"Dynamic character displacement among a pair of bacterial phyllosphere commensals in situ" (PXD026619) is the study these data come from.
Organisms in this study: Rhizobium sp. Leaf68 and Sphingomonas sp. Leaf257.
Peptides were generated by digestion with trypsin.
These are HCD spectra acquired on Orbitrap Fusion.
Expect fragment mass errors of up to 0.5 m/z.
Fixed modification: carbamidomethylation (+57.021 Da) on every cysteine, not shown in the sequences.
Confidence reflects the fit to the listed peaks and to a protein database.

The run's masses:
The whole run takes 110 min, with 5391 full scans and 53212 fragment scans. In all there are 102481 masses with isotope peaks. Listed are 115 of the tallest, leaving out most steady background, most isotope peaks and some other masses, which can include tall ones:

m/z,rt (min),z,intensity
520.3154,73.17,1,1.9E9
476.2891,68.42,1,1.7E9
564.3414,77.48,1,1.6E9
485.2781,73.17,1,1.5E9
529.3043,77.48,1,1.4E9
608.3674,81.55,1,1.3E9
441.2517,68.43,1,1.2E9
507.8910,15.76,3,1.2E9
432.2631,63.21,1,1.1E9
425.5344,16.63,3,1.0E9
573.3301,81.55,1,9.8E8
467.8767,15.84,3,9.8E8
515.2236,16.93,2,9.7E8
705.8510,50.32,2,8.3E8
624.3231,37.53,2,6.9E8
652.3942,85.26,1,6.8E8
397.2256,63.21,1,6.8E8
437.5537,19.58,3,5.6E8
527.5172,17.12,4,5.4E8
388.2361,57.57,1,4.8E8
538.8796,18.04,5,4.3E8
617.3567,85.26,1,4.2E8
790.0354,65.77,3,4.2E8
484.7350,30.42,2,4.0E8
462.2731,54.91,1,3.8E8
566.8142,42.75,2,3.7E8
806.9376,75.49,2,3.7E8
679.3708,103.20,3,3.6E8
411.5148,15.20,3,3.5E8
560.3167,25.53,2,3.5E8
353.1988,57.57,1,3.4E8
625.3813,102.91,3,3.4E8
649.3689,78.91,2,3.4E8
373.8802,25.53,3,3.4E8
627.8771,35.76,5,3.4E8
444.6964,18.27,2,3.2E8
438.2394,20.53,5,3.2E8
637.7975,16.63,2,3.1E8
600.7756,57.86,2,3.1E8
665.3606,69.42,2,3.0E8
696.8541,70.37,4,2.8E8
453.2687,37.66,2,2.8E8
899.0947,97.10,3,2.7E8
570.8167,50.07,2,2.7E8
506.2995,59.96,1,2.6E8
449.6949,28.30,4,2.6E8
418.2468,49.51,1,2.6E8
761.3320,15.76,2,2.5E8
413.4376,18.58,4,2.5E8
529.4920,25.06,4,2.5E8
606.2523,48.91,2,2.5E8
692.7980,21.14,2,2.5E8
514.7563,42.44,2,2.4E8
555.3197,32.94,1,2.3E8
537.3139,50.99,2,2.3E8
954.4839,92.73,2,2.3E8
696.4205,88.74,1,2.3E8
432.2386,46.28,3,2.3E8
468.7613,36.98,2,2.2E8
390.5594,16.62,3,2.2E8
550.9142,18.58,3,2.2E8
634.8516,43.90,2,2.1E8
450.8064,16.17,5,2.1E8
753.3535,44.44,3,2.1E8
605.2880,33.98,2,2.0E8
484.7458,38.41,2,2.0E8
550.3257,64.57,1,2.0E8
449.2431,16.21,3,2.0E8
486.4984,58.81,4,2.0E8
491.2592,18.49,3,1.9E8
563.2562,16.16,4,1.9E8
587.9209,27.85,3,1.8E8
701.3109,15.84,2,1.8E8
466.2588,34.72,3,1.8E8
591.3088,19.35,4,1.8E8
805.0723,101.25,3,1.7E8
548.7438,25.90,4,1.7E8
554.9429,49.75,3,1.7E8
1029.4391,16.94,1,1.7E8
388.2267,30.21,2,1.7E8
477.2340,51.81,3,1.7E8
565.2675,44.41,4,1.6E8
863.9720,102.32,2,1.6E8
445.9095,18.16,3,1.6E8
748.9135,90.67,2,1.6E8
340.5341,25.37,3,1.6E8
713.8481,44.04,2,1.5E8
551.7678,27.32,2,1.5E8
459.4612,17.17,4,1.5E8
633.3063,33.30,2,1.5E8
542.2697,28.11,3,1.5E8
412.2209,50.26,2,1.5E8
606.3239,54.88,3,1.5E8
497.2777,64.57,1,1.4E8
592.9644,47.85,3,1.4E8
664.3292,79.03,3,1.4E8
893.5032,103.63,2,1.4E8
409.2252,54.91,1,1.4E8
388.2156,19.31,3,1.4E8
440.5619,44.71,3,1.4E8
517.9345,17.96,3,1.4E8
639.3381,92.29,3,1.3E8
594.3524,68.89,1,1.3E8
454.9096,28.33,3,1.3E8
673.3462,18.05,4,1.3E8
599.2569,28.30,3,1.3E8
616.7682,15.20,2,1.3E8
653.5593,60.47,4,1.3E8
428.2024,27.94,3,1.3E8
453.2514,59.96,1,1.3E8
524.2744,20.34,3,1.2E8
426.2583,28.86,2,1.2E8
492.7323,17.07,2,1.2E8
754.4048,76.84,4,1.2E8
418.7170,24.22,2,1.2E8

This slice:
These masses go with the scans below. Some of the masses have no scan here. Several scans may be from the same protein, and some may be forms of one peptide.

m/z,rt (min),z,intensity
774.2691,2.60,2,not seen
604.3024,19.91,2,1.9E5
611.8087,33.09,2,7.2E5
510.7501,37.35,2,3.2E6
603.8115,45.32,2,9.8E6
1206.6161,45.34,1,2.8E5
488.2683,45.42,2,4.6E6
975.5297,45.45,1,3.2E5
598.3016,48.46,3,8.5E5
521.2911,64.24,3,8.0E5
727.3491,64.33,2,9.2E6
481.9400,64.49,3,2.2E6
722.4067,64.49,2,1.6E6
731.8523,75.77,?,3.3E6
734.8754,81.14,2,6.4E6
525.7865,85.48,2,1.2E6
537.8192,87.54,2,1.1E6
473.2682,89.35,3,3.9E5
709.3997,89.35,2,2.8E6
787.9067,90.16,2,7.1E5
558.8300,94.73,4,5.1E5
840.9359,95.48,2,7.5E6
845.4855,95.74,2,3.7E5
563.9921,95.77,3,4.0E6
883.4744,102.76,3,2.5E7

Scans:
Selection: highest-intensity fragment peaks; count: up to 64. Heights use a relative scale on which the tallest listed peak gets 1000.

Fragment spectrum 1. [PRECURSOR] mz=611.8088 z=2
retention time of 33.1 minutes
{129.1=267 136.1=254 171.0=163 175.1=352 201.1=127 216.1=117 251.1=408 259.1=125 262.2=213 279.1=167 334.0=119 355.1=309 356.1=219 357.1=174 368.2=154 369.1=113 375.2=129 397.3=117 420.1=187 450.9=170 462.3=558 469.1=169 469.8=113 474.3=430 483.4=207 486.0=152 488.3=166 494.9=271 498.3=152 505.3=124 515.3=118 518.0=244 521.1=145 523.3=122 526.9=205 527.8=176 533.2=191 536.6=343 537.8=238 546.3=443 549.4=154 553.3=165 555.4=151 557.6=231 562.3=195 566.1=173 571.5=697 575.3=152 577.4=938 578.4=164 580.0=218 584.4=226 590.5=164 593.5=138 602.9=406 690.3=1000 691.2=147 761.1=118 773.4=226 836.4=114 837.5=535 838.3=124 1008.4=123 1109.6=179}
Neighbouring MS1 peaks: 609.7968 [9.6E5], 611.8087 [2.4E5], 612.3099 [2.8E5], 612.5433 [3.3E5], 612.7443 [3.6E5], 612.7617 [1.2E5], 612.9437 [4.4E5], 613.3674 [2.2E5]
Fragment annotation: 171.0 [b2], 175.1 [y1], 368.2 [b4-H2O], 375.2 [y3], 462.3 [y4], 483.4 [y8++], 515.3 [b5-H2O], 526.9 [y9++], 533.2 [b5], 555.4 [y10++], 577.4 [y5], 578.4 [y5 13C], 602.9 [precursor-H2O++], 690.3 [y6], 691.2 [y6 13C], 837.5 [y7], 838.3 [y7 13C], 1109.6 [y10]
Suggested sequence: IGSQM(+15.99)IDSSIR
Confidence: near certain, 99%
From: ATP synthase subunit delta (atpH, A0A147J4J2, Sphingomonas sanguinis)

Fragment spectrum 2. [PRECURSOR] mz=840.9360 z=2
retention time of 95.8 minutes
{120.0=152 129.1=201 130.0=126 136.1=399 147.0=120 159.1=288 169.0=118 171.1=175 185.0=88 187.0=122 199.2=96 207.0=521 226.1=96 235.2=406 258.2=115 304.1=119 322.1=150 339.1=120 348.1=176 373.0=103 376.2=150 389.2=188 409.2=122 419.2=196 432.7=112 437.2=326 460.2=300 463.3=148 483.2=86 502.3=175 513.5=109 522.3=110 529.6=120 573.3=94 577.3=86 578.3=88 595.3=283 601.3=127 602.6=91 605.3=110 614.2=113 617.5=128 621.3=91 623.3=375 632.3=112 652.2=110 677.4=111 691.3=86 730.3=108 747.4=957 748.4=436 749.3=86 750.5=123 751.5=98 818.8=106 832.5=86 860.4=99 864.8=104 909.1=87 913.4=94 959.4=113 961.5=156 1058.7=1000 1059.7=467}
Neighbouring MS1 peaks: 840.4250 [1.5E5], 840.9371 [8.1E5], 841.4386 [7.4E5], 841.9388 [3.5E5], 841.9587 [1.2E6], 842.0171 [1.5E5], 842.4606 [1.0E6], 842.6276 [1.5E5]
Fragment annotation: 129.1 [y1-H2O], 136.1 [Imm-Y], 147.0 [y1], 159.1 [Imm-W], 207.0 [a2], 235.2 [b2], 304.1 [b3-H2O], 322.1 [b3], 409.2 [y3 or a4], 419.2 [b4-H2O], 437.2 [b4], 522.3 [y4], 595.3 [a5], 605.3 [b5-H2O], 623.3 [b5], 747.4 [y6], 748.4 [y6 13C], 860.4 [y7], 961.5 [y8], 1058.7 [y9], 1059.7 [y9 13C]
Suggested sequence: AYSDWPTIPQLYVK
Confidence: near certain, 99%
From: Glutaredoxin (grxD, A0A147HR83, Sphingomonas sanguinis)

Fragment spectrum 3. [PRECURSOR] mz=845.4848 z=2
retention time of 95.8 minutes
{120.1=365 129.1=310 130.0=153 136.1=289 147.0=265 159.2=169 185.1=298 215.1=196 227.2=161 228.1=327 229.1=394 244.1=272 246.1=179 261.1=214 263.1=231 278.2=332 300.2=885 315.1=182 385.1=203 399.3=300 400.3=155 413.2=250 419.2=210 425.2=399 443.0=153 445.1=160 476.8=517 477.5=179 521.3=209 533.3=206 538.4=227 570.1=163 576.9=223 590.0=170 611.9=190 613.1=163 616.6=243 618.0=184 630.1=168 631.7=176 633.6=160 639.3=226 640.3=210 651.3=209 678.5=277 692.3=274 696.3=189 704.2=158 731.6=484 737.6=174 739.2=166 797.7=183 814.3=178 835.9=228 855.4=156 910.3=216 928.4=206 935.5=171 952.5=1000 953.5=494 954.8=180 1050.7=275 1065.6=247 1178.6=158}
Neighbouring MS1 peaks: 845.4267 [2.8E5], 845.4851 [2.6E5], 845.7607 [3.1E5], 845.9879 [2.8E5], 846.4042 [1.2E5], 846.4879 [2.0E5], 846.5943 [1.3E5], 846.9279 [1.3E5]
Fragment annotation: 120.1 [Imm-F], 129.1 [y1-H2O], 147.0 [y1], 229.1 [b2], 261.1 [y2-NH3], 278.2 [y2], 300.2 [b3], 385.1 [a4], 413.2 [b4], 425.2 [y3], 521.3 [y4-NH3], 538.4 [y4], 590.0 [y10++], 651.3 [y5], 731.6 [y13++], 935.5 [y8], 1050.7 [y9], 1178.6 [y10]
Suggested sequence: IDALVKDNAVLLFMK
Confidence: near certain, 99%
From: Glutaredoxin (grxD, A0A147HR83, Sphingomonas sanguinis)

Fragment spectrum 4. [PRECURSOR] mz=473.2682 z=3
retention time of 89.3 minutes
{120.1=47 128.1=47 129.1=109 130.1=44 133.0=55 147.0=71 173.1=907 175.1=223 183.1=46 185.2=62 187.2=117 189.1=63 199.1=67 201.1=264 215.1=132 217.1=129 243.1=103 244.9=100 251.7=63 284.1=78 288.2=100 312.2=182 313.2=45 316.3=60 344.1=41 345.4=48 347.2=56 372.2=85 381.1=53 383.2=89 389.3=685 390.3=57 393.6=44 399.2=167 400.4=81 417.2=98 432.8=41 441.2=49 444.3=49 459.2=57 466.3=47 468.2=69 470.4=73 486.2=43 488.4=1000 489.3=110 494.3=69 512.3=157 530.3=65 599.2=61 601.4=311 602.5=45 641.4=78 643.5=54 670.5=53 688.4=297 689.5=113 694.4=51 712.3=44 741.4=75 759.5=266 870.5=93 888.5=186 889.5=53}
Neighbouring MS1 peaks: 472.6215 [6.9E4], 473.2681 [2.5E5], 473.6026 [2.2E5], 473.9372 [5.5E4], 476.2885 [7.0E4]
Fragment annotation: 173.1 [a2], 175.1 [y1], 183.1 [b2-H2O], 201.1 [b2], 244.9 [y4++], 288.2 [y2 or a3], 316.3 [b3], 372.2 [y3-NH3], 389.3 [y3], 390.3 [y3 13C], 399.2 [b4-H2O], 417.2 [b4], 470.4 [y4-H2O], 488.4 [y4], 489.3 [y4 13C], 512.3 [b5-H2O], 530.3 [b5], 601.4 [y5], 602.5 [y5 13C], 670.5 [y6-H2O], 688.4 [y6], 689.5 [y6 13C], 741.4 [y7-H2O], 759.5 [y7], 870.5 [y8-H2O], 888.5 [y8], 889.5 [y8 13C]
Suggested sequence: SIDTIEASLVTLR
Confidence: near certain, 99%
From: ATP synthase subunit delta (atpH, A0A147J4J2, Sphingomonas sanguinis)

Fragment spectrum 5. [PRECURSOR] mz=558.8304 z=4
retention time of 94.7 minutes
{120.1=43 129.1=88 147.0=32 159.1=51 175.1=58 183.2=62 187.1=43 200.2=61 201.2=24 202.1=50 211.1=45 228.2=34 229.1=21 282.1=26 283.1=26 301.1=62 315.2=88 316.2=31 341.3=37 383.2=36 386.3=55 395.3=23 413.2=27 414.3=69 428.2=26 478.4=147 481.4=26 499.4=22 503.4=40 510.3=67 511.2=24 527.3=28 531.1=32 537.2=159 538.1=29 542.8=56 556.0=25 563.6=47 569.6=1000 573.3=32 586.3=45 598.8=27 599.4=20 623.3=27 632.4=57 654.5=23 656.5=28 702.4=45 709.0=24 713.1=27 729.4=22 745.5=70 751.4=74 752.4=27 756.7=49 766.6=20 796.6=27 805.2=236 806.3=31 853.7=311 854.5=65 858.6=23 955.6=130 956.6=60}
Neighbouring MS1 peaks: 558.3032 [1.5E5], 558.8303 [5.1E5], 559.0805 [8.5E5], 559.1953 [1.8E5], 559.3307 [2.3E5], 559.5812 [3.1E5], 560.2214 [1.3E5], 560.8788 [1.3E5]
Fragment annotation: 175.1 [y1], 187.1 [b2], 283.1 [b3-H2O], 301.1 [b3], 414.3 [b4], 478.4 [y8++], 503.4 [y4], 527.3 [b5], 537.2 [y14+++], 569.6 [y15+++], 632.4 [y5], 656.5 [y11++], 713.1 [y12++], 745.5 [y6], 805.2 [y14++], 853.7 [y15++], 955.6 [y8]
Suggested sequence: VSNLIPPSIDLKPLLEEAKR
Confidence: toss-up, 50%
Other contenders: VSNLLPPSIDLKPLLEEAKR, toss-up, 50%
Leucine and isoleucine cannot be told apart here.
From: AarF/ABC1/UbiB kinase family protein (HKX05_01275, A0A7Y7UTD6, Sphingomonas sanguinis)

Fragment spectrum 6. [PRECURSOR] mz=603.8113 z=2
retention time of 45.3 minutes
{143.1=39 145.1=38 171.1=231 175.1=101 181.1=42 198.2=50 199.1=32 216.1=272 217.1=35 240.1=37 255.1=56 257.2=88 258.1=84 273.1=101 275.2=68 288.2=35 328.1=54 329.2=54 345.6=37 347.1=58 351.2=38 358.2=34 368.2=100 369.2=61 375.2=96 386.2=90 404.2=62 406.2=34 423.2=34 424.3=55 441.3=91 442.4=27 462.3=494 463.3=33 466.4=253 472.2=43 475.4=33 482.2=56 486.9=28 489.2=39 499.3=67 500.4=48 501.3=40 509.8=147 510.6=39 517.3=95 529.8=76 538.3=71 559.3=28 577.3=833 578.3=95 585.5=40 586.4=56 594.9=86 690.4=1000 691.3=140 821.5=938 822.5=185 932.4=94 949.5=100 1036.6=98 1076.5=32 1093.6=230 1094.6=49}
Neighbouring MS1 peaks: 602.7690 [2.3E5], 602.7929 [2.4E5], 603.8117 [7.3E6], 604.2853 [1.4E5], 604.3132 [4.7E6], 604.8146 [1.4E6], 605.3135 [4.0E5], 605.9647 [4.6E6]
Against scan 1, the neutral mass is about 16.00 Da lighter. The peaks in common include scan 1's b2, y1, y3, y4, y5 and y6. Moved by the same mass, divided by the ion's charge: that scan's b5 to 517.3, y7 to 821.5, y8++ to 475.4, y10 to 1093.6.
Fragment annotation: 143.1 [a2], 171.1 [b2], 175.1 [y1], 240.1 [b3-H2O], 288.2 [y2], 368.2 [b4-H2O], 375.2 [y3], 386.2 [b4], 462.3 [y4], 463.3 [y4 13C], 466.4 [y8-H2O++], 475.4 [y8++], 499.3 [b5-H2O], 509.8 [y9-H2O++], 517.3 [b5], 559.3 [y5-H2O], 577.3 [y5], 578.3 [y5 13C], 594.9 [precursor-H2O++], 690.4 [y6], 691.3 [y6 13C], 821.5 [y7], 822.5 [y7 13C], 932.4 [y8-NH3], 949.5 [y8], 1036.6 [y9], 1076.5 [y10-NH3], 1093.6 [y10], 1094.6 [y10 13C]
Suggested sequence: IGSQMIDSSIR
Confidence: near certain, 99%
From: ATP synthase subunit delta (atpH, A0A147J4J2, Sphingomonas sanguinis)

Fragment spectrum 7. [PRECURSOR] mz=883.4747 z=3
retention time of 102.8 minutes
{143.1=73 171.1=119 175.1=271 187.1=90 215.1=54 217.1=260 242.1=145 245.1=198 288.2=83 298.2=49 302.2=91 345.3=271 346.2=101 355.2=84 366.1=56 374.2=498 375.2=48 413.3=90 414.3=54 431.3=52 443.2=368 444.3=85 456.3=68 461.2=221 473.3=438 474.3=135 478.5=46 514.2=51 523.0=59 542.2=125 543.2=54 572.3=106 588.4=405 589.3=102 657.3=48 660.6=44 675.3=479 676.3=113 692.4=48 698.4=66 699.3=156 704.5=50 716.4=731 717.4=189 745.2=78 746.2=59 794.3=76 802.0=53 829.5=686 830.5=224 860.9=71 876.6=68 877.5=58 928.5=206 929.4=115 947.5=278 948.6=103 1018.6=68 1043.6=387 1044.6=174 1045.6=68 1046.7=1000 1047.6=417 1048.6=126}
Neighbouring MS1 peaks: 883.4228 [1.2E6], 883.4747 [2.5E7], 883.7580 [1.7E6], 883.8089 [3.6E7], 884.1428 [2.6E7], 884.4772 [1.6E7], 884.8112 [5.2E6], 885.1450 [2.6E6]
Fragment annotation: 143.1 [a2], 171.1 [b2], 175.1 [y1], 242.1 [b3], 288.2 [y2], 345.3 [y3], 355.2 [b4], 456.3 [y4-NH3], 473.3 [y4], 572.3 [b11++ or y10++], 588.4 [y5], 589.3 [y5 13C], 698.4 [y6-H2O], 699.3 [y6-NH3], 716.4 [y6], 717.4 [y6 13C], 802.0 [y14++], 829.5 [y7], 830.5 [y7 13C], 860.9 [b16++], 928.5 [y8], 929.4 [y8 13C], 947.5 [b9], 948.6 [b9 13C], 1018.6 [a10], 1043.6 [y9], 1044.6 [y9 13C], 1046.7 [b10], 1047.6 [b10 13C]
Suggested sequence: AVAILNHLDVPFESVDVLQDQGIR
Confidence: near certain, 99%
From: Glutaredoxin (grxD, A0A147HR83, Sphingomonas sanguinis)

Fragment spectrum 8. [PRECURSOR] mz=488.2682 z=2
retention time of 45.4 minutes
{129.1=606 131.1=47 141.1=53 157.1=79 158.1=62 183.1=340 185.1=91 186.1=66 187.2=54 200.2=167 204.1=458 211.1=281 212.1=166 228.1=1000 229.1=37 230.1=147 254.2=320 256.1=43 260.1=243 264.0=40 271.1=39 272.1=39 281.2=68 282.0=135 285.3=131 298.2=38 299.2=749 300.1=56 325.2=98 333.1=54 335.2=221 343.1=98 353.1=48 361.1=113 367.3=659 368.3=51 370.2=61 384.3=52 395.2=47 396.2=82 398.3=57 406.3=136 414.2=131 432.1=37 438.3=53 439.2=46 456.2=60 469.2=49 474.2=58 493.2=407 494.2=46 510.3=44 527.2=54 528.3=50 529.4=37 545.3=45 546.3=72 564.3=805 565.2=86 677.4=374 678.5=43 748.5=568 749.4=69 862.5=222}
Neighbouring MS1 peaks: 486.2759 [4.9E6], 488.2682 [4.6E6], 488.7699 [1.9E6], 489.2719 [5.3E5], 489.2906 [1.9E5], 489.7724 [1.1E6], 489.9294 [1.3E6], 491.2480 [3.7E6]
Fragment annotation: 200.2 [a2], 204.1 [y2], 211.1 [b2-NH3], 228.1 [b2], 271.1 [a3], 281.2 [b3-H2O], 282.0 [b3-NH3], 299.2 [b3], 335.2 [y3], 384.3 [a4], 395.2 [b4-NH3], 406.3 [y4], 493.2 [y5], 494.2 [y5 13C], 546.3 [y6-H2O], 564.3 [y6], 565.2 [y6 13C], 677.4 [y7], 678.5 [y7 13C], 748.5 [y8], 749.4 [y8 13C], 862.5 [y9]
Suggested sequence: LNALASAMKG
Confidence: near certain, 99%
From: ATP synthase subunit delta (atpH, A0A147J4J2, Sphingomonas sanguinis)

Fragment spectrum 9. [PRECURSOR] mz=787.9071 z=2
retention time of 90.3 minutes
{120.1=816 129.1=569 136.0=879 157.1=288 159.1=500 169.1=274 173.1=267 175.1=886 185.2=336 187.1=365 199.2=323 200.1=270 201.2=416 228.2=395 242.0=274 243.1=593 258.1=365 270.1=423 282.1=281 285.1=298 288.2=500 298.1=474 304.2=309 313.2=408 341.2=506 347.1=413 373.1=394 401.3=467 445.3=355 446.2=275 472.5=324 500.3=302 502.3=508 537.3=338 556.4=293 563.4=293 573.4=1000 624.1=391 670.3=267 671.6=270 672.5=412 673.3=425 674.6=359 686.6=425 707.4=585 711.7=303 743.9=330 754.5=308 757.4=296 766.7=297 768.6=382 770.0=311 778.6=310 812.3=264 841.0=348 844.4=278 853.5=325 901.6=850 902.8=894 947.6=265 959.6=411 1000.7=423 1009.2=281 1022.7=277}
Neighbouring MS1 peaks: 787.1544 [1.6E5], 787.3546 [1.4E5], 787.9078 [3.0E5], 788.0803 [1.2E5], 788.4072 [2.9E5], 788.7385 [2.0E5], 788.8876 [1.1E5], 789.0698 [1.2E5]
Fragment annotation: 157.1 [y1-H2O], 175.1 [y1], 288.2 [y2 or a3], 298.1 [b3-H2O], 373.1 [b4], 401.3 [y3], 502.3 [y4], 556.4 [y5-NH3], 573.4 [y5], 672.5 [y6], 901.6 [y8], 1000.7 [y9]
Suggested sequence: DSIGSDVDNVATLLR
Confidence: near certain, 99%
From: AarF/ABC1/UbiB kinase family protein (HKX05_01275, A0A7Y7UTD6, Sphingomonas sanguinis)

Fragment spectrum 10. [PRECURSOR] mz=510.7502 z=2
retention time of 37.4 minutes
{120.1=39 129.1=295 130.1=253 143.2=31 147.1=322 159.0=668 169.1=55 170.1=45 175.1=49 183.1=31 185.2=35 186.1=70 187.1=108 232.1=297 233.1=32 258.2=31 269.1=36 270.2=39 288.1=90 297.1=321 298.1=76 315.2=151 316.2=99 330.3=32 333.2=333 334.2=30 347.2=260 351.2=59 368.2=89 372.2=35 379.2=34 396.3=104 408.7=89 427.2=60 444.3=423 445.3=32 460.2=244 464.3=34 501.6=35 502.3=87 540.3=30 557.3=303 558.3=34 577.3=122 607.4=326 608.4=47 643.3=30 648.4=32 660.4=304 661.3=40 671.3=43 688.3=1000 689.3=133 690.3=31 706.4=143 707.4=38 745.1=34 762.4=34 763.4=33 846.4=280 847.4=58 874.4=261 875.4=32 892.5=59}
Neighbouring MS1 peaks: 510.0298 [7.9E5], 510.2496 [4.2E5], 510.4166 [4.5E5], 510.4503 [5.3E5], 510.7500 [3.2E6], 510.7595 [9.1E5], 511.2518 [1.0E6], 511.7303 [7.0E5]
Fragment annotation: 129.1 [a1 or y1-H2O], 147.1 [y1], 159.0 [Imm-W], 315.2 [y2-H2O], 333.2 [y2], 347.2 [y5++], 427.2 [b4-NH3], 444.3 [b4], 445.3 [b4 13C], 464.3 [y3], 540.3 [b5-NH3], 557.3 [b5], 558.3 [b5 13C], 577.3 [y4], 671.3 [b6-NH3], 688.3 [b6], 689.3 [b6 13C], 846.4 [y7-H2O or a7], 874.4 [b7], 875.4 [b7 13C]
Suggested sequence: RDGDLMWK
Confidence: near certain, 99%
From: Crp/Fnr family transcriptional regulator (N4G62_03940, A0ABU5LMM2, Sphingomonas sanguinis)

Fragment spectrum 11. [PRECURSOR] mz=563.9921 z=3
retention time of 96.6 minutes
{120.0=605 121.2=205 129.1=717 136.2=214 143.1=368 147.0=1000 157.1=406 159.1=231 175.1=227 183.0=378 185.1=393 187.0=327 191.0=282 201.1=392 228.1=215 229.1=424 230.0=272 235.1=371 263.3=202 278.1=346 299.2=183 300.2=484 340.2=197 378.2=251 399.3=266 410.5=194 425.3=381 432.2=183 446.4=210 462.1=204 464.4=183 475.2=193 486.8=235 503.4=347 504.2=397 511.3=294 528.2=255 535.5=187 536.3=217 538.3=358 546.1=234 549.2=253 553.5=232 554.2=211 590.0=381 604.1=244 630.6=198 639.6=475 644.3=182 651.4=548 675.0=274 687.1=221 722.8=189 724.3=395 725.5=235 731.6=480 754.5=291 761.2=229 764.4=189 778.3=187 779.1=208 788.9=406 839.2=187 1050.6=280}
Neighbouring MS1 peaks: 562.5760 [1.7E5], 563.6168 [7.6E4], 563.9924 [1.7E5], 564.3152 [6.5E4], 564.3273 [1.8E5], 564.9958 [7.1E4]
The same neutral mass as scan 3, in a different charge state. Shared peaks include scan 3's y1, y2, y3, y4, y5, y9, y10++ and y13++.
Fragment annotation: 120.0 [Imm-F], 129.1 [y1-H2O], 147.0 [y1], 201.1 [a2], 229.1 [b2], 278.1 [y2], 300.2 [b3], 378.2 [b7++], 425.3 [y3], 464.4 [y12+++], 511.3 [b10-H2O++], 538.3 [y4], 590.0 [y10++], 639.6 [y11++], 651.4 [y5], 687.1 [y12-H2O++], 731.6 [y13++], 788.9 [y14++], 1050.6 [y9]
Suggested sequence: IDALVKDNAVLLFMK
Confidence: near certain, 99%
From: Glutaredoxin (grxD, A0A147HR83, Sphingomonas sanguinis)

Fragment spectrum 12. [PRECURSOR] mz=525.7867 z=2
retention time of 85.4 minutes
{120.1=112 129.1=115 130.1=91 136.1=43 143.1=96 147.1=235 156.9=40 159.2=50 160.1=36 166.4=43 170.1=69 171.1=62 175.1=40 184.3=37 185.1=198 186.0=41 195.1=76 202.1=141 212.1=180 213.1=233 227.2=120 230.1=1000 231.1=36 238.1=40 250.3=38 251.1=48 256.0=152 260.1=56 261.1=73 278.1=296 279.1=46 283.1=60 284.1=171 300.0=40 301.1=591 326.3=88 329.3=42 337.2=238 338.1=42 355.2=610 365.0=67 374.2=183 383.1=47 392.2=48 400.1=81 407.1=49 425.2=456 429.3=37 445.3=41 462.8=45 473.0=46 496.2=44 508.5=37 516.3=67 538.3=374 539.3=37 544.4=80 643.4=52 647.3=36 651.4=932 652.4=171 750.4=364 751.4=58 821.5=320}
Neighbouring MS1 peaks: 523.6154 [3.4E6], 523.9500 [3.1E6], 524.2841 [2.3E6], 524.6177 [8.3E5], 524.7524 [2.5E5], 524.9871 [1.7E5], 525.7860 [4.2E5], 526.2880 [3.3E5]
Relative to scan 11, this peptide measures about 639.40 Da lighter. Shared peaks include scan 11's y1, y2, y3, y4 and y5.
Fragment annotation: 120.1 [Imm-F], 129.1 [y1-H2O], 147.1 [y1], 202.1 [a2], 212.1 [b2-H2O], 213.1 [b2-NH3], 230.1 [b2], 260.1 [y2-H2O], 261.1 [y2-NH3], 278.1 [y2], 283.1 [b3-H2O], 284.1 [b3-NH3], 301.1 [b3], 326.3 [y5++], 383.1 [b4-NH3], 400.1 [b4], 407.1 [y3-H2O], 425.2 [y3], 496.2 [b5-NH3], 538.3 [y4], 539.3 [y4 13C], 651.4 [y5], 652.4 [y5 13C], 750.4 [y6], 751.4 [y6 13C], 821.5 [y7]
Suggested sequence: DNAVLLFMK
Confidence: near certain, 99%
From: Glutaredoxin (grxD, A0A147HR83, Sphingomonas sanguinis)

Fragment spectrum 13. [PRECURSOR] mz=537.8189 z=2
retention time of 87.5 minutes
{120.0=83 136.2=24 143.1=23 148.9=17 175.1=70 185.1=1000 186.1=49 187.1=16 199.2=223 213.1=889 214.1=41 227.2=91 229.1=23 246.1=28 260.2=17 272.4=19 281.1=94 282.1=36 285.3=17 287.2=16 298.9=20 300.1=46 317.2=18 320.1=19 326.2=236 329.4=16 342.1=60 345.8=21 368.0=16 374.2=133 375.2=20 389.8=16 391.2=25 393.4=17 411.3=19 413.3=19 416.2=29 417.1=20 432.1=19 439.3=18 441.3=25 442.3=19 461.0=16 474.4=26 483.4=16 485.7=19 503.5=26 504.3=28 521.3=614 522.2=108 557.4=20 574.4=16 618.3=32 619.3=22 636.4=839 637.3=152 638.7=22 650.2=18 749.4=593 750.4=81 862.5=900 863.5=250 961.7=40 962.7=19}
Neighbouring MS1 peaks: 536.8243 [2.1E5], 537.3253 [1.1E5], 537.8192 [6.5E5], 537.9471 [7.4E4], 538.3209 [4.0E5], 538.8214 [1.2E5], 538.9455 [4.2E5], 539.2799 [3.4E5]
Fragment annotation: 120.0 [Imm-F], 175.1 [y1], 185.1 [a2], 213.1 [b2], 229.1 [y2-NH3], 246.1 [y2], 300.1 [y3-NH3], 317.2 [y3], 326.2 [b3], 374.2 [y4], 375.2 [y4 13C], 504.3 [y5-NH3], 521.3 [y5], 522.2 [y5 13C], 618.3 [y6-H2O], 636.4 [y6], 637.3 [y6 13C], 749.4 [y7], 750.4 [y7 13C], 862.5 [y8], 863.5 [y8 13C], 961.7 [y9], 962.7 [y9 13C]
Suggested sequence: LVLLDFGAAR
Confidence: near certain, 99%
From: AarF/ABC1/UbiB kinase family protein (HKX05_01275, A0A7Y7UTD6, Sphingomonas sanguinis)

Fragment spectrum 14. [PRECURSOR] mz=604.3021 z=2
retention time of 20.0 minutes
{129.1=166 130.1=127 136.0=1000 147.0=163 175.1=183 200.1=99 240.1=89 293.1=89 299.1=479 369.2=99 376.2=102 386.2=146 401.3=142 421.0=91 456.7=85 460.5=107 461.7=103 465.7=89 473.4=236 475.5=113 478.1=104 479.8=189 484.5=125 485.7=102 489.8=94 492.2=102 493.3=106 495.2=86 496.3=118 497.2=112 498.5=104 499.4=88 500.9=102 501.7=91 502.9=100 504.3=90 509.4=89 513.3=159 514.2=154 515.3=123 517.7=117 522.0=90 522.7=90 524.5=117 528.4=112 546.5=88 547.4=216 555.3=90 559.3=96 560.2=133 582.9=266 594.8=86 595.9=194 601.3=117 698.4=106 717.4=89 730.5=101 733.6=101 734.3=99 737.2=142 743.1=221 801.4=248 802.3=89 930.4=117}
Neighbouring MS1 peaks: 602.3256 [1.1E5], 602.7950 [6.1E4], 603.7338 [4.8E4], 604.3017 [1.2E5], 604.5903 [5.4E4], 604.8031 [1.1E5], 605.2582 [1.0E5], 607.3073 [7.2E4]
Fragment annotation: no ion series assigned
Suggested sequence: none found

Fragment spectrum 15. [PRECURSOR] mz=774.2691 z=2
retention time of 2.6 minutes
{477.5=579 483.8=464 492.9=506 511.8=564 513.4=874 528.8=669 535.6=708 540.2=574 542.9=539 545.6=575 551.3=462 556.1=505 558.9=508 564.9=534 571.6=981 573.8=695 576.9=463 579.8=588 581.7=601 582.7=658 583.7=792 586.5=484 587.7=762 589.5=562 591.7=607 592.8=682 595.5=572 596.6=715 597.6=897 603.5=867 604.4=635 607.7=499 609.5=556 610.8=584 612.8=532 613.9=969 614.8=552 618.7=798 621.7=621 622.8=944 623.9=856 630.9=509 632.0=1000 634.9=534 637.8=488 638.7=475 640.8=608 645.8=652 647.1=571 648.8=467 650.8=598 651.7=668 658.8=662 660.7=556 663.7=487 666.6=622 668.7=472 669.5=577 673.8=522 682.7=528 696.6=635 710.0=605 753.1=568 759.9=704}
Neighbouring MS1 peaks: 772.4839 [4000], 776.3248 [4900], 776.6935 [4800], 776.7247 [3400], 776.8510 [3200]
Fragment annotation: no ion series assigned
Suggested sequence: unidentified

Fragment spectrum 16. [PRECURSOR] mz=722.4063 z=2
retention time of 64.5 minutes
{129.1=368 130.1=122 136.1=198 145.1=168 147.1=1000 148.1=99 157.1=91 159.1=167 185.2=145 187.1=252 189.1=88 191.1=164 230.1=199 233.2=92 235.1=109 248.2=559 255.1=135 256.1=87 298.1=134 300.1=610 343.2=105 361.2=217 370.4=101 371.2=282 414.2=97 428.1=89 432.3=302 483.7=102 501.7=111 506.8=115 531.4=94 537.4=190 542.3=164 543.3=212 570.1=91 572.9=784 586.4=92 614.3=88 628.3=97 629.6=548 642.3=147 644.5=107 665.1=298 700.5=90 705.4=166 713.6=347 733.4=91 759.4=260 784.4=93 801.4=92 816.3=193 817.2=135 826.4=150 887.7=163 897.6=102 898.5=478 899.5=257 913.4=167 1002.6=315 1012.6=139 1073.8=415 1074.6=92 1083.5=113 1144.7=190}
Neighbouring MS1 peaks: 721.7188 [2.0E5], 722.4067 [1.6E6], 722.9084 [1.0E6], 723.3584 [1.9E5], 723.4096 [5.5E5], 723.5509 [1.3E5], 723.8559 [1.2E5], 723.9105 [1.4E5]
Fragment annotation: 129.1 [y1-H2O], 147.1 [y1], 159.1 [a2], 187.1 [b2], 248.2 [y2], 300.1 [b3], 343.2 [a4 or y3-H2O], 361.2 [y3], 371.2 [b4], 414.2 [a5 or y4-H2O], 432.3 [y4], 531.4 [y5], 537.4 [y10++], 572.9 [y11++], 629.6 [y12++], 644.5 [y6], 665.1 [y13++], 713.6 [precursor-H2O++], 759.4 [y7], 887.7 [y8], 913.4 [b9], 1002.6 [y9], 1012.6 [b10], 1073.8 [y10], 1074.6 [y10 13C], 1083.5 [b11], 1144.7 [y11]
Suggested sequence: DALAADKDLVALTK
Confidence: near certain, 99%
From: ATP synthase subunit delta (atpH, A0A147J4J2, Sphingomonas sanguinis)

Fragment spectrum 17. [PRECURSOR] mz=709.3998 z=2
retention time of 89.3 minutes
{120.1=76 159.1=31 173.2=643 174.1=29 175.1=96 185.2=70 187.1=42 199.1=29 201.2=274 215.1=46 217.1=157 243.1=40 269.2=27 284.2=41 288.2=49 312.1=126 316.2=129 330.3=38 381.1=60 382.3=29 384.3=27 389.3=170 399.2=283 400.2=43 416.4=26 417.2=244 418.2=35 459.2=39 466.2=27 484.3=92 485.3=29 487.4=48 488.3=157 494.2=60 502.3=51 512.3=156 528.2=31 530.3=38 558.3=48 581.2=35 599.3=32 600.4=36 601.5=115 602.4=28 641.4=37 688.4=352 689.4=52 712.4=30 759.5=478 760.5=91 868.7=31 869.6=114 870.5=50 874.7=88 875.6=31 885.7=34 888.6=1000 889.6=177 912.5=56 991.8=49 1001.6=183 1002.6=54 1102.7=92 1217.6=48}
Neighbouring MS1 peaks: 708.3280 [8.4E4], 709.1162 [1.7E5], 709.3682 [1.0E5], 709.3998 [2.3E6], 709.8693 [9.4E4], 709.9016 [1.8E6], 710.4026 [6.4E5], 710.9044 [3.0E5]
Same neutral mass as scan 4, in a different charge state and at about the same time. Recurring here: scan 4's b5, y1, y3, y4, y5, y6, y7 and y8.
Fragment annotation: 173.2 [a2], 175.1 [y1], 201.2 [b2], 316.2 [b3], 389.3 [y3], 399.2 [b4-H2O], 417.2 [b4], 418.2 [b4 13C], 488.3 [y4], 502.3 [a5], 512.3 [b5-H2O], 530.3 [b5], 601.5 [y5], 602.4 [y5 13C], 641.4 [b6-H2O], 688.4 [y6], 689.4 [y6 13C], 712.4 [b7-H2O], 759.5 [y7], 760.5 [y7 13C], 888.6 [y8], 889.6 [y8 13C], 912.5 [b9-H2O], 1001.6 [y9], 1002.6 [y9 13C], 1102.7 [y10], 1217.6 [y11]
Suggested sequence: SIDTIEASLVTLR
Confidence: near certain, 99%
From: ATP synthase subunit delta (atpH, A0A147J4J2, Sphingomonas sanguinis)

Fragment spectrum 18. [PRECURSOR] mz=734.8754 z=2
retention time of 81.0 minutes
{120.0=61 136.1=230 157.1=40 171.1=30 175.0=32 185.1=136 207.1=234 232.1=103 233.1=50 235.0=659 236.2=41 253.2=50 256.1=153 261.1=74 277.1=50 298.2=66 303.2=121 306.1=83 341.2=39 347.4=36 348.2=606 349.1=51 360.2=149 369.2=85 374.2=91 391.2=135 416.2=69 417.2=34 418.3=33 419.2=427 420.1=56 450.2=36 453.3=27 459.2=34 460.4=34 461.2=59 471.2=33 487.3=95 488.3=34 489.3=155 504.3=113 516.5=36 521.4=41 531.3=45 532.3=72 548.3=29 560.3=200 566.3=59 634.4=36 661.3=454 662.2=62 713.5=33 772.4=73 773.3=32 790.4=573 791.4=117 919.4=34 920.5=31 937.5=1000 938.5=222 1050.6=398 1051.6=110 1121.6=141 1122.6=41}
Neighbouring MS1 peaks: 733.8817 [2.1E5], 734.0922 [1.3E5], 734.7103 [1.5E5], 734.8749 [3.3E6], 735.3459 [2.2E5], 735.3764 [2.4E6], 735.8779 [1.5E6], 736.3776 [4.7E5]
Fragment annotation: 120.0 [Imm-F], 157.1 [y1-H2O], 175.0 [y1], 207.1 [a2], 232.1 [y2], 235.0 [b2], 348.2 [b3], 360.2 [y3], 391.2 [a4], 419.2 [b4], 420.1 [b4 13C], 471.2 [y4-H2O], 489.3 [y4], 504.3 [a5], 532.3 [b5], 560.3 [y5], 661.3 [y6], 662.2 [y6 13C], 772.4 [y7-H2O], 790.4 [y7], 791.4 [y7 13C], 919.4 [y8-H2O], 937.5 [y8], 938.5 [y8 13C], 1050.6 [y9], 1051.6 [y9 13C], 1121.6 [y10], 1122.6 [y10 13C]
Suggested sequence: YALALFETAEQGR
Confidence: near certain, 99%
From: ATP synthase subunit delta (atpH, A0A147J4J2, Sphingomonas sanguinis)

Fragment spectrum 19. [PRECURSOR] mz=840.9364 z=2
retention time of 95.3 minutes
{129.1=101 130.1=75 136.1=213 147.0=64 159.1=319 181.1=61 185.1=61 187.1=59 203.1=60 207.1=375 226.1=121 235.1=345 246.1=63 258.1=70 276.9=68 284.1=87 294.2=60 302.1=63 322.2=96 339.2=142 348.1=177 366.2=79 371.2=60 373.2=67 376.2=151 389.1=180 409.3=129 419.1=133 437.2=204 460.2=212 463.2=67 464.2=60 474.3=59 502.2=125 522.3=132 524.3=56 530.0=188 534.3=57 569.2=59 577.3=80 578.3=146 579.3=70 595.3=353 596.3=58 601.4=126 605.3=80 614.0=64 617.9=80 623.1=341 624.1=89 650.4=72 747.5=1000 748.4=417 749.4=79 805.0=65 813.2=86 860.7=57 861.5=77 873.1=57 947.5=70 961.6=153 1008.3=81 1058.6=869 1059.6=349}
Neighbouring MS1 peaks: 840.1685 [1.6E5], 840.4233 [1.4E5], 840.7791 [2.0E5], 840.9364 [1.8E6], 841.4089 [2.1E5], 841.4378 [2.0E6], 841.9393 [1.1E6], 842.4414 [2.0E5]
Same precursor as scan 2 and at about the same time. Recurring here: scan 2's b3, b4, y1, y4, y6, y7, y8 and y9.
Fragment annotation: 129.1 [y1-H2O], 136.1 [Imm-Y], 147.0 [y1], 159.1 [Imm-W], 207.1 [a2], 235.1 [b2], 246.1 [y2], 294.2 [a3], 322.2 [b3], 409.3 [y3], 419.1 [b4-H2O], 437.2 [b4], 522.3 [y4], 530.0 [y9++], 595.3 [a5], 605.3 [b5-H2O], 623.1 [b5 or y10++], 650.4 [y5], 747.5 [y6], 748.4 [y6 13C], 860.7 [y7], 961.6 [y8], 1058.6 [y9], 1059.6 [y9 13C]
Suggested sequence: AYSDWPTIPQLYVK
Confidence: near certain, 99%
From: Glutaredoxin (grxD, A0A147HR83, Sphingomonas sanguinis)

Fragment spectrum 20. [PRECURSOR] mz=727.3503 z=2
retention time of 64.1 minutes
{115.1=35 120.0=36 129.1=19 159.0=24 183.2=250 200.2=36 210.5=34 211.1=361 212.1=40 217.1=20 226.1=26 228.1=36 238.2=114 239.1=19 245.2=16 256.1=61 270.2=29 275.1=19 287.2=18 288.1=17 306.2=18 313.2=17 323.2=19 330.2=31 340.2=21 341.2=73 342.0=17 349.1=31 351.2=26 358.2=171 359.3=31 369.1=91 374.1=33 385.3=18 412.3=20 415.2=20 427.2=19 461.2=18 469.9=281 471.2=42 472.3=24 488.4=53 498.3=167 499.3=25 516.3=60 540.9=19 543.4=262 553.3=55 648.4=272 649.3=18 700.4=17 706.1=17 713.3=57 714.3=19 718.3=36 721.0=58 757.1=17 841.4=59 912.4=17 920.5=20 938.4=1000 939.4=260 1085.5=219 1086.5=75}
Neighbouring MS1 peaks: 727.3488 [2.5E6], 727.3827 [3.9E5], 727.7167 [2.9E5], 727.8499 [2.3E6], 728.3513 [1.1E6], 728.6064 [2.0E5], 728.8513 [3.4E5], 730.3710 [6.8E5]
Fragment annotation: 120.0 [Imm-F], 159.0 [b2], 228.1 [a3], 238.2 [b3-H2O], 256.1 [b3], 341.2 [a4], 349.1 [y3], 351.2 [b4-H2O], 369.1 [b4], 469.9 [y8++], 488.4 [a5], 498.3 [b5-H2O], 516.3 [b5], 543.4 [y9++], 553.3 [y5], 648.4 [y11++], 713.3 [y6], 714.3 [y6 13C], 718.3 [precursor-H2O++], 841.4 [y7], 938.4 [y8], 939.4 [y8 13C], 1085.5 [y9], 1086.5 [y9 13C]
Suggested sequence: GTPLFPQCGFSSR
Confidence: near certain, 99%
From: Glutaredoxin (grxD, A0A147HR83, Sphingomonas sanguinis)

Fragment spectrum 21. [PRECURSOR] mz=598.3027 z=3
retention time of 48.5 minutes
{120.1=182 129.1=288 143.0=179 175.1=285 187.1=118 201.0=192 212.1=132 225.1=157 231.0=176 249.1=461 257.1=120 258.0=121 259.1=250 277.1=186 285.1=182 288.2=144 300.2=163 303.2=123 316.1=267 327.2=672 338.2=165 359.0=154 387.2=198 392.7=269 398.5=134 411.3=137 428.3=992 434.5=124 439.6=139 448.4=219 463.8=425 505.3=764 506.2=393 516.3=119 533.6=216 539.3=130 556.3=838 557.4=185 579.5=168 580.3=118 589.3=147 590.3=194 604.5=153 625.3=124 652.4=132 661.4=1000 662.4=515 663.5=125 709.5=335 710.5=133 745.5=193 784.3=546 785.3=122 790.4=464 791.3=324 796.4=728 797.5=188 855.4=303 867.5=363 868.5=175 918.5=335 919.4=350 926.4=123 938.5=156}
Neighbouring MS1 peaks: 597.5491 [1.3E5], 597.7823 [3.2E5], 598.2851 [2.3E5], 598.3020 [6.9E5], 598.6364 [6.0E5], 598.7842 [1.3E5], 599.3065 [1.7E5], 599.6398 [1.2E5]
Fragment annotation: 120.1 [Imm-F], 143.0 [b2++], 175.1 [y1], 257.1 [a2], 285.1 [b2], 327.2 [b6++], 392.7 [b7++], 411.3 [y3], 428.3 [b8++], 434.5 [y8++], 463.8 [b9++], 505.3 [y10++], 539.3 [y4], 556.3 [b5], 557.4 [b5 13C], 590.3 [b12-H2O++], 625.3 [a6], 709.5 [y6], 710.5 [y6 13C], 784.3 [b7], 785.3 [b7 13C], 796.4 [y7], 797.5 [y7 13C], 855.4 [b8], 867.5 [y8], 868.5 [y8 13C], 926.4 [b9], 938.5 [y9]
Suggested sequence: HFEAAPMAAASIGQVHR
Confidence: near certain, 98%
From: AarF/ABC1/UbiB kinase family protein (HKX05_01275, A0A7Y7UTD6, Sphingomonas sanguinis)

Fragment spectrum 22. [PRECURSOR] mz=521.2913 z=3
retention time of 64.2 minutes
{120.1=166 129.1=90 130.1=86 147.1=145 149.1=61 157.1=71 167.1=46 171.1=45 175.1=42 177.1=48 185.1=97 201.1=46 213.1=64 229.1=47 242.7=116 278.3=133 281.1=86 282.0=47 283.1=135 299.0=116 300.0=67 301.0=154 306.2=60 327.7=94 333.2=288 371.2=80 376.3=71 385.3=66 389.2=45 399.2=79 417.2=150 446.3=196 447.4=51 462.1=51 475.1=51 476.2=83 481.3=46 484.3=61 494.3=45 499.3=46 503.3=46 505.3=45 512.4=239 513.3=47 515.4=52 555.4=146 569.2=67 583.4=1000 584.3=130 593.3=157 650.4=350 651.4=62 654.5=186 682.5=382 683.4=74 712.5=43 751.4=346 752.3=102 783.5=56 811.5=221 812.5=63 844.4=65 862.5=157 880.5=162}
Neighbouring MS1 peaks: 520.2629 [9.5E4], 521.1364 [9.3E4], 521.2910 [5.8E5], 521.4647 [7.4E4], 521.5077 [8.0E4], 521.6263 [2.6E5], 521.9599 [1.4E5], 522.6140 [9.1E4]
Fragment annotation: 120.1 [Imm-F], 129.1 [y1-H2O], 147.1 [y1], 167.1 [y3++], 333.2 [y3], 371.2 [a3], 376.3 [y7++], 399.2 [b3], 446.3 [y4], 447.4 [y4 13C], 476.2 [b9-H2O++], 494.3 [b4-H2O], 512.4 [b4], 513.3 [b4 13C], 555.4 [a5], 583.4 [b5], 584.3 [b5 13C], 593.3 [y5], 650.4 [y6], 651.4 [y6 13C], 654.5 [a6], 682.5 [b6], 683.4 [b6 13C], 751.4 [y7], 752.3 [y7 13C], 811.5 [b7], 812.5 [b7 13C], 862.5 [y8-H2O], 880.5 [y8]
Suggested sequence: IREIAVETGFLGEK
Confidence: near certain, 99%
From: AarF/ABC1/UbiB kinase family protein (HKX05_01275, A0A7Y7UTD6, Sphingomonas sanguinis)

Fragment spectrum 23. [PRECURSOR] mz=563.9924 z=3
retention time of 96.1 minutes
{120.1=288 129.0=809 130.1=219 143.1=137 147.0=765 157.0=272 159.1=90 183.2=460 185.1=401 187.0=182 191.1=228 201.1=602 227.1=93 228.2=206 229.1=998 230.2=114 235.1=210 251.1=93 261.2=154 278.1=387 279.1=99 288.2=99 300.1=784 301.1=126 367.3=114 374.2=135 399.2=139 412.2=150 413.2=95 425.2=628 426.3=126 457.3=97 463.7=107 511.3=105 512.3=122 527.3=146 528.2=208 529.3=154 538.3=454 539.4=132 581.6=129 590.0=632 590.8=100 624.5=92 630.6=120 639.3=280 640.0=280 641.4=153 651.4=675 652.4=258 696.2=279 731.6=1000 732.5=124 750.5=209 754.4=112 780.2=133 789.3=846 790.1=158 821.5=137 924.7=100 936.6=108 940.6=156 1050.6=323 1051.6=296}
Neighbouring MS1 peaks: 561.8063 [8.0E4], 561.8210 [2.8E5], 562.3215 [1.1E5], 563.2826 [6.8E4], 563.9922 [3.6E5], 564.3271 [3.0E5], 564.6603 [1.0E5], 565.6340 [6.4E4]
Same neutral mass as scan 3, at another charge and at about the same time. Recurring here: scan 3's y1, y2, y3, y4, y5, y9, y10++ and y13++.
Fragment annotation: 120.1 [Imm-F], 129.0 [y1-H2O], 147.0 [y1], 201.1 [a2], 229.1 [b2], 261.2 [y2-NH3], 278.1 [y2], 300.1 [b3], 425.2 [y3], 426.3 [y3 13C], 511.3 [b10-H2O++], 512.3 [b5], 538.3 [y4], 539.4 [y4 13C], 590.0 [y10++], 624.5 [b12-H2O++], 639.3 [y11++], 651.4 [y5], 652.4 [y5 13C], 696.2 [y12++], 731.6 [y13++], 750.5 [y6], 789.3 [y14++], 821.5 [y7], 940.6 [b9], 1050.6 [y9]
Suggested sequence: IDALVKDNAVLLFMK
Confidence: near certain, 99%
From: Glutaredoxin (grxD, A0A147HR83, Sphingomonas sanguinis)

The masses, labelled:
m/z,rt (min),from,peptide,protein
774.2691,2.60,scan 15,unlabelled,-
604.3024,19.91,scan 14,unlabelled,-
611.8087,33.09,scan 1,IGSQM(+15.99)IDSSIR,atpH
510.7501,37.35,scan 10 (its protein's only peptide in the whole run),RDGDLMWK,Crp/Fnr family transcriptional regulator (A0ABU5LMM2) (rests on one peptide)
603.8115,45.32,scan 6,IGSQMIDSSIR,atpH
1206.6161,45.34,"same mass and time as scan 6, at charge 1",IGSQMIDSSIR,atpH
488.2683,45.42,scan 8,LNALASAMKG,atpH
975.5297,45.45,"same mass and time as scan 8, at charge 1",LNALASAMKG,atpH
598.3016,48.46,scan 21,HFEAAPMAAASIGQVHR,AarF/ABC1/UbiB kinase family protein (A0A7Y7UTD6)
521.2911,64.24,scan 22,IREIAVETGFLGEK,AarF/ABC1/UbiB kinase family protein (A0A7Y7UTD6)
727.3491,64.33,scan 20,GTPLFPQCGFSSR,grxD
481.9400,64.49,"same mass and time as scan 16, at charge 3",DALAADKDLVALTK,atpH
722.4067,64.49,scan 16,DALAADKDLVALTK,atpH
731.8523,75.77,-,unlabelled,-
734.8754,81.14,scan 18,YALALFETAEQGR,atpH
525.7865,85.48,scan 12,DNAVLLFMK,grxD
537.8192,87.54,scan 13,LVLLDFGAAR,AarF/ABC1/UbiB kinase family protein (A0A7Y7UTD6)
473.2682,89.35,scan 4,SIDTIEASLVTLR,atpH
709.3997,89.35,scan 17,SIDTIEASLVTLR,atpH
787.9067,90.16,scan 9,DSIGSDVDNVATLLR,AarF/ABC1/UbiB kinase family protein (A0A7Y7UTD6)
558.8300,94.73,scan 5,VSNLIPPSIDLKPLLEEAKR (I or L uncertain),AarF/ABC1/UbiB kinase family protein (A0A7Y7UTD6)
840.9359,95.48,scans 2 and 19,AYSDWPTIPQLYVK,grxD
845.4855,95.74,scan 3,IDALVKDNAVLLFMK,grxD
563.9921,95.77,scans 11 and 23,IDALVKDNAVLLFMK,grxD
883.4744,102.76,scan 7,AVAILNHLDVPFESVDVLQDQGIR,grxD

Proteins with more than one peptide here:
- Scans 1, 4, 6, 8, 16, 17 and 18: 5 peptides of ATP synthase subunit delta (atpH, A0A147J4J2, Sphingomonas sanguinis). These scans cover residues 20-59, 167-177 and 180-189 of its 189 residues.
- Scans 2, 3, 7, 11, 12, 19, 20 and 23: 5 peptides of Glutaredoxin (grxD, A0A147HR83, Sphingomonas sanguinis). These scans cover residues 9-60 and 65-78 of its 107 residues.
- Scans 5, 9, 13, 21 and 22: 5 peptides of AarF/ABC1/UbiB kinase family protein (HKX05_01275, A0A7Y7UTD6, Sphingomonas sanguinis). These scans cover residues 129-145, 165-199, 302-311 and 336-349 of its 445 residues.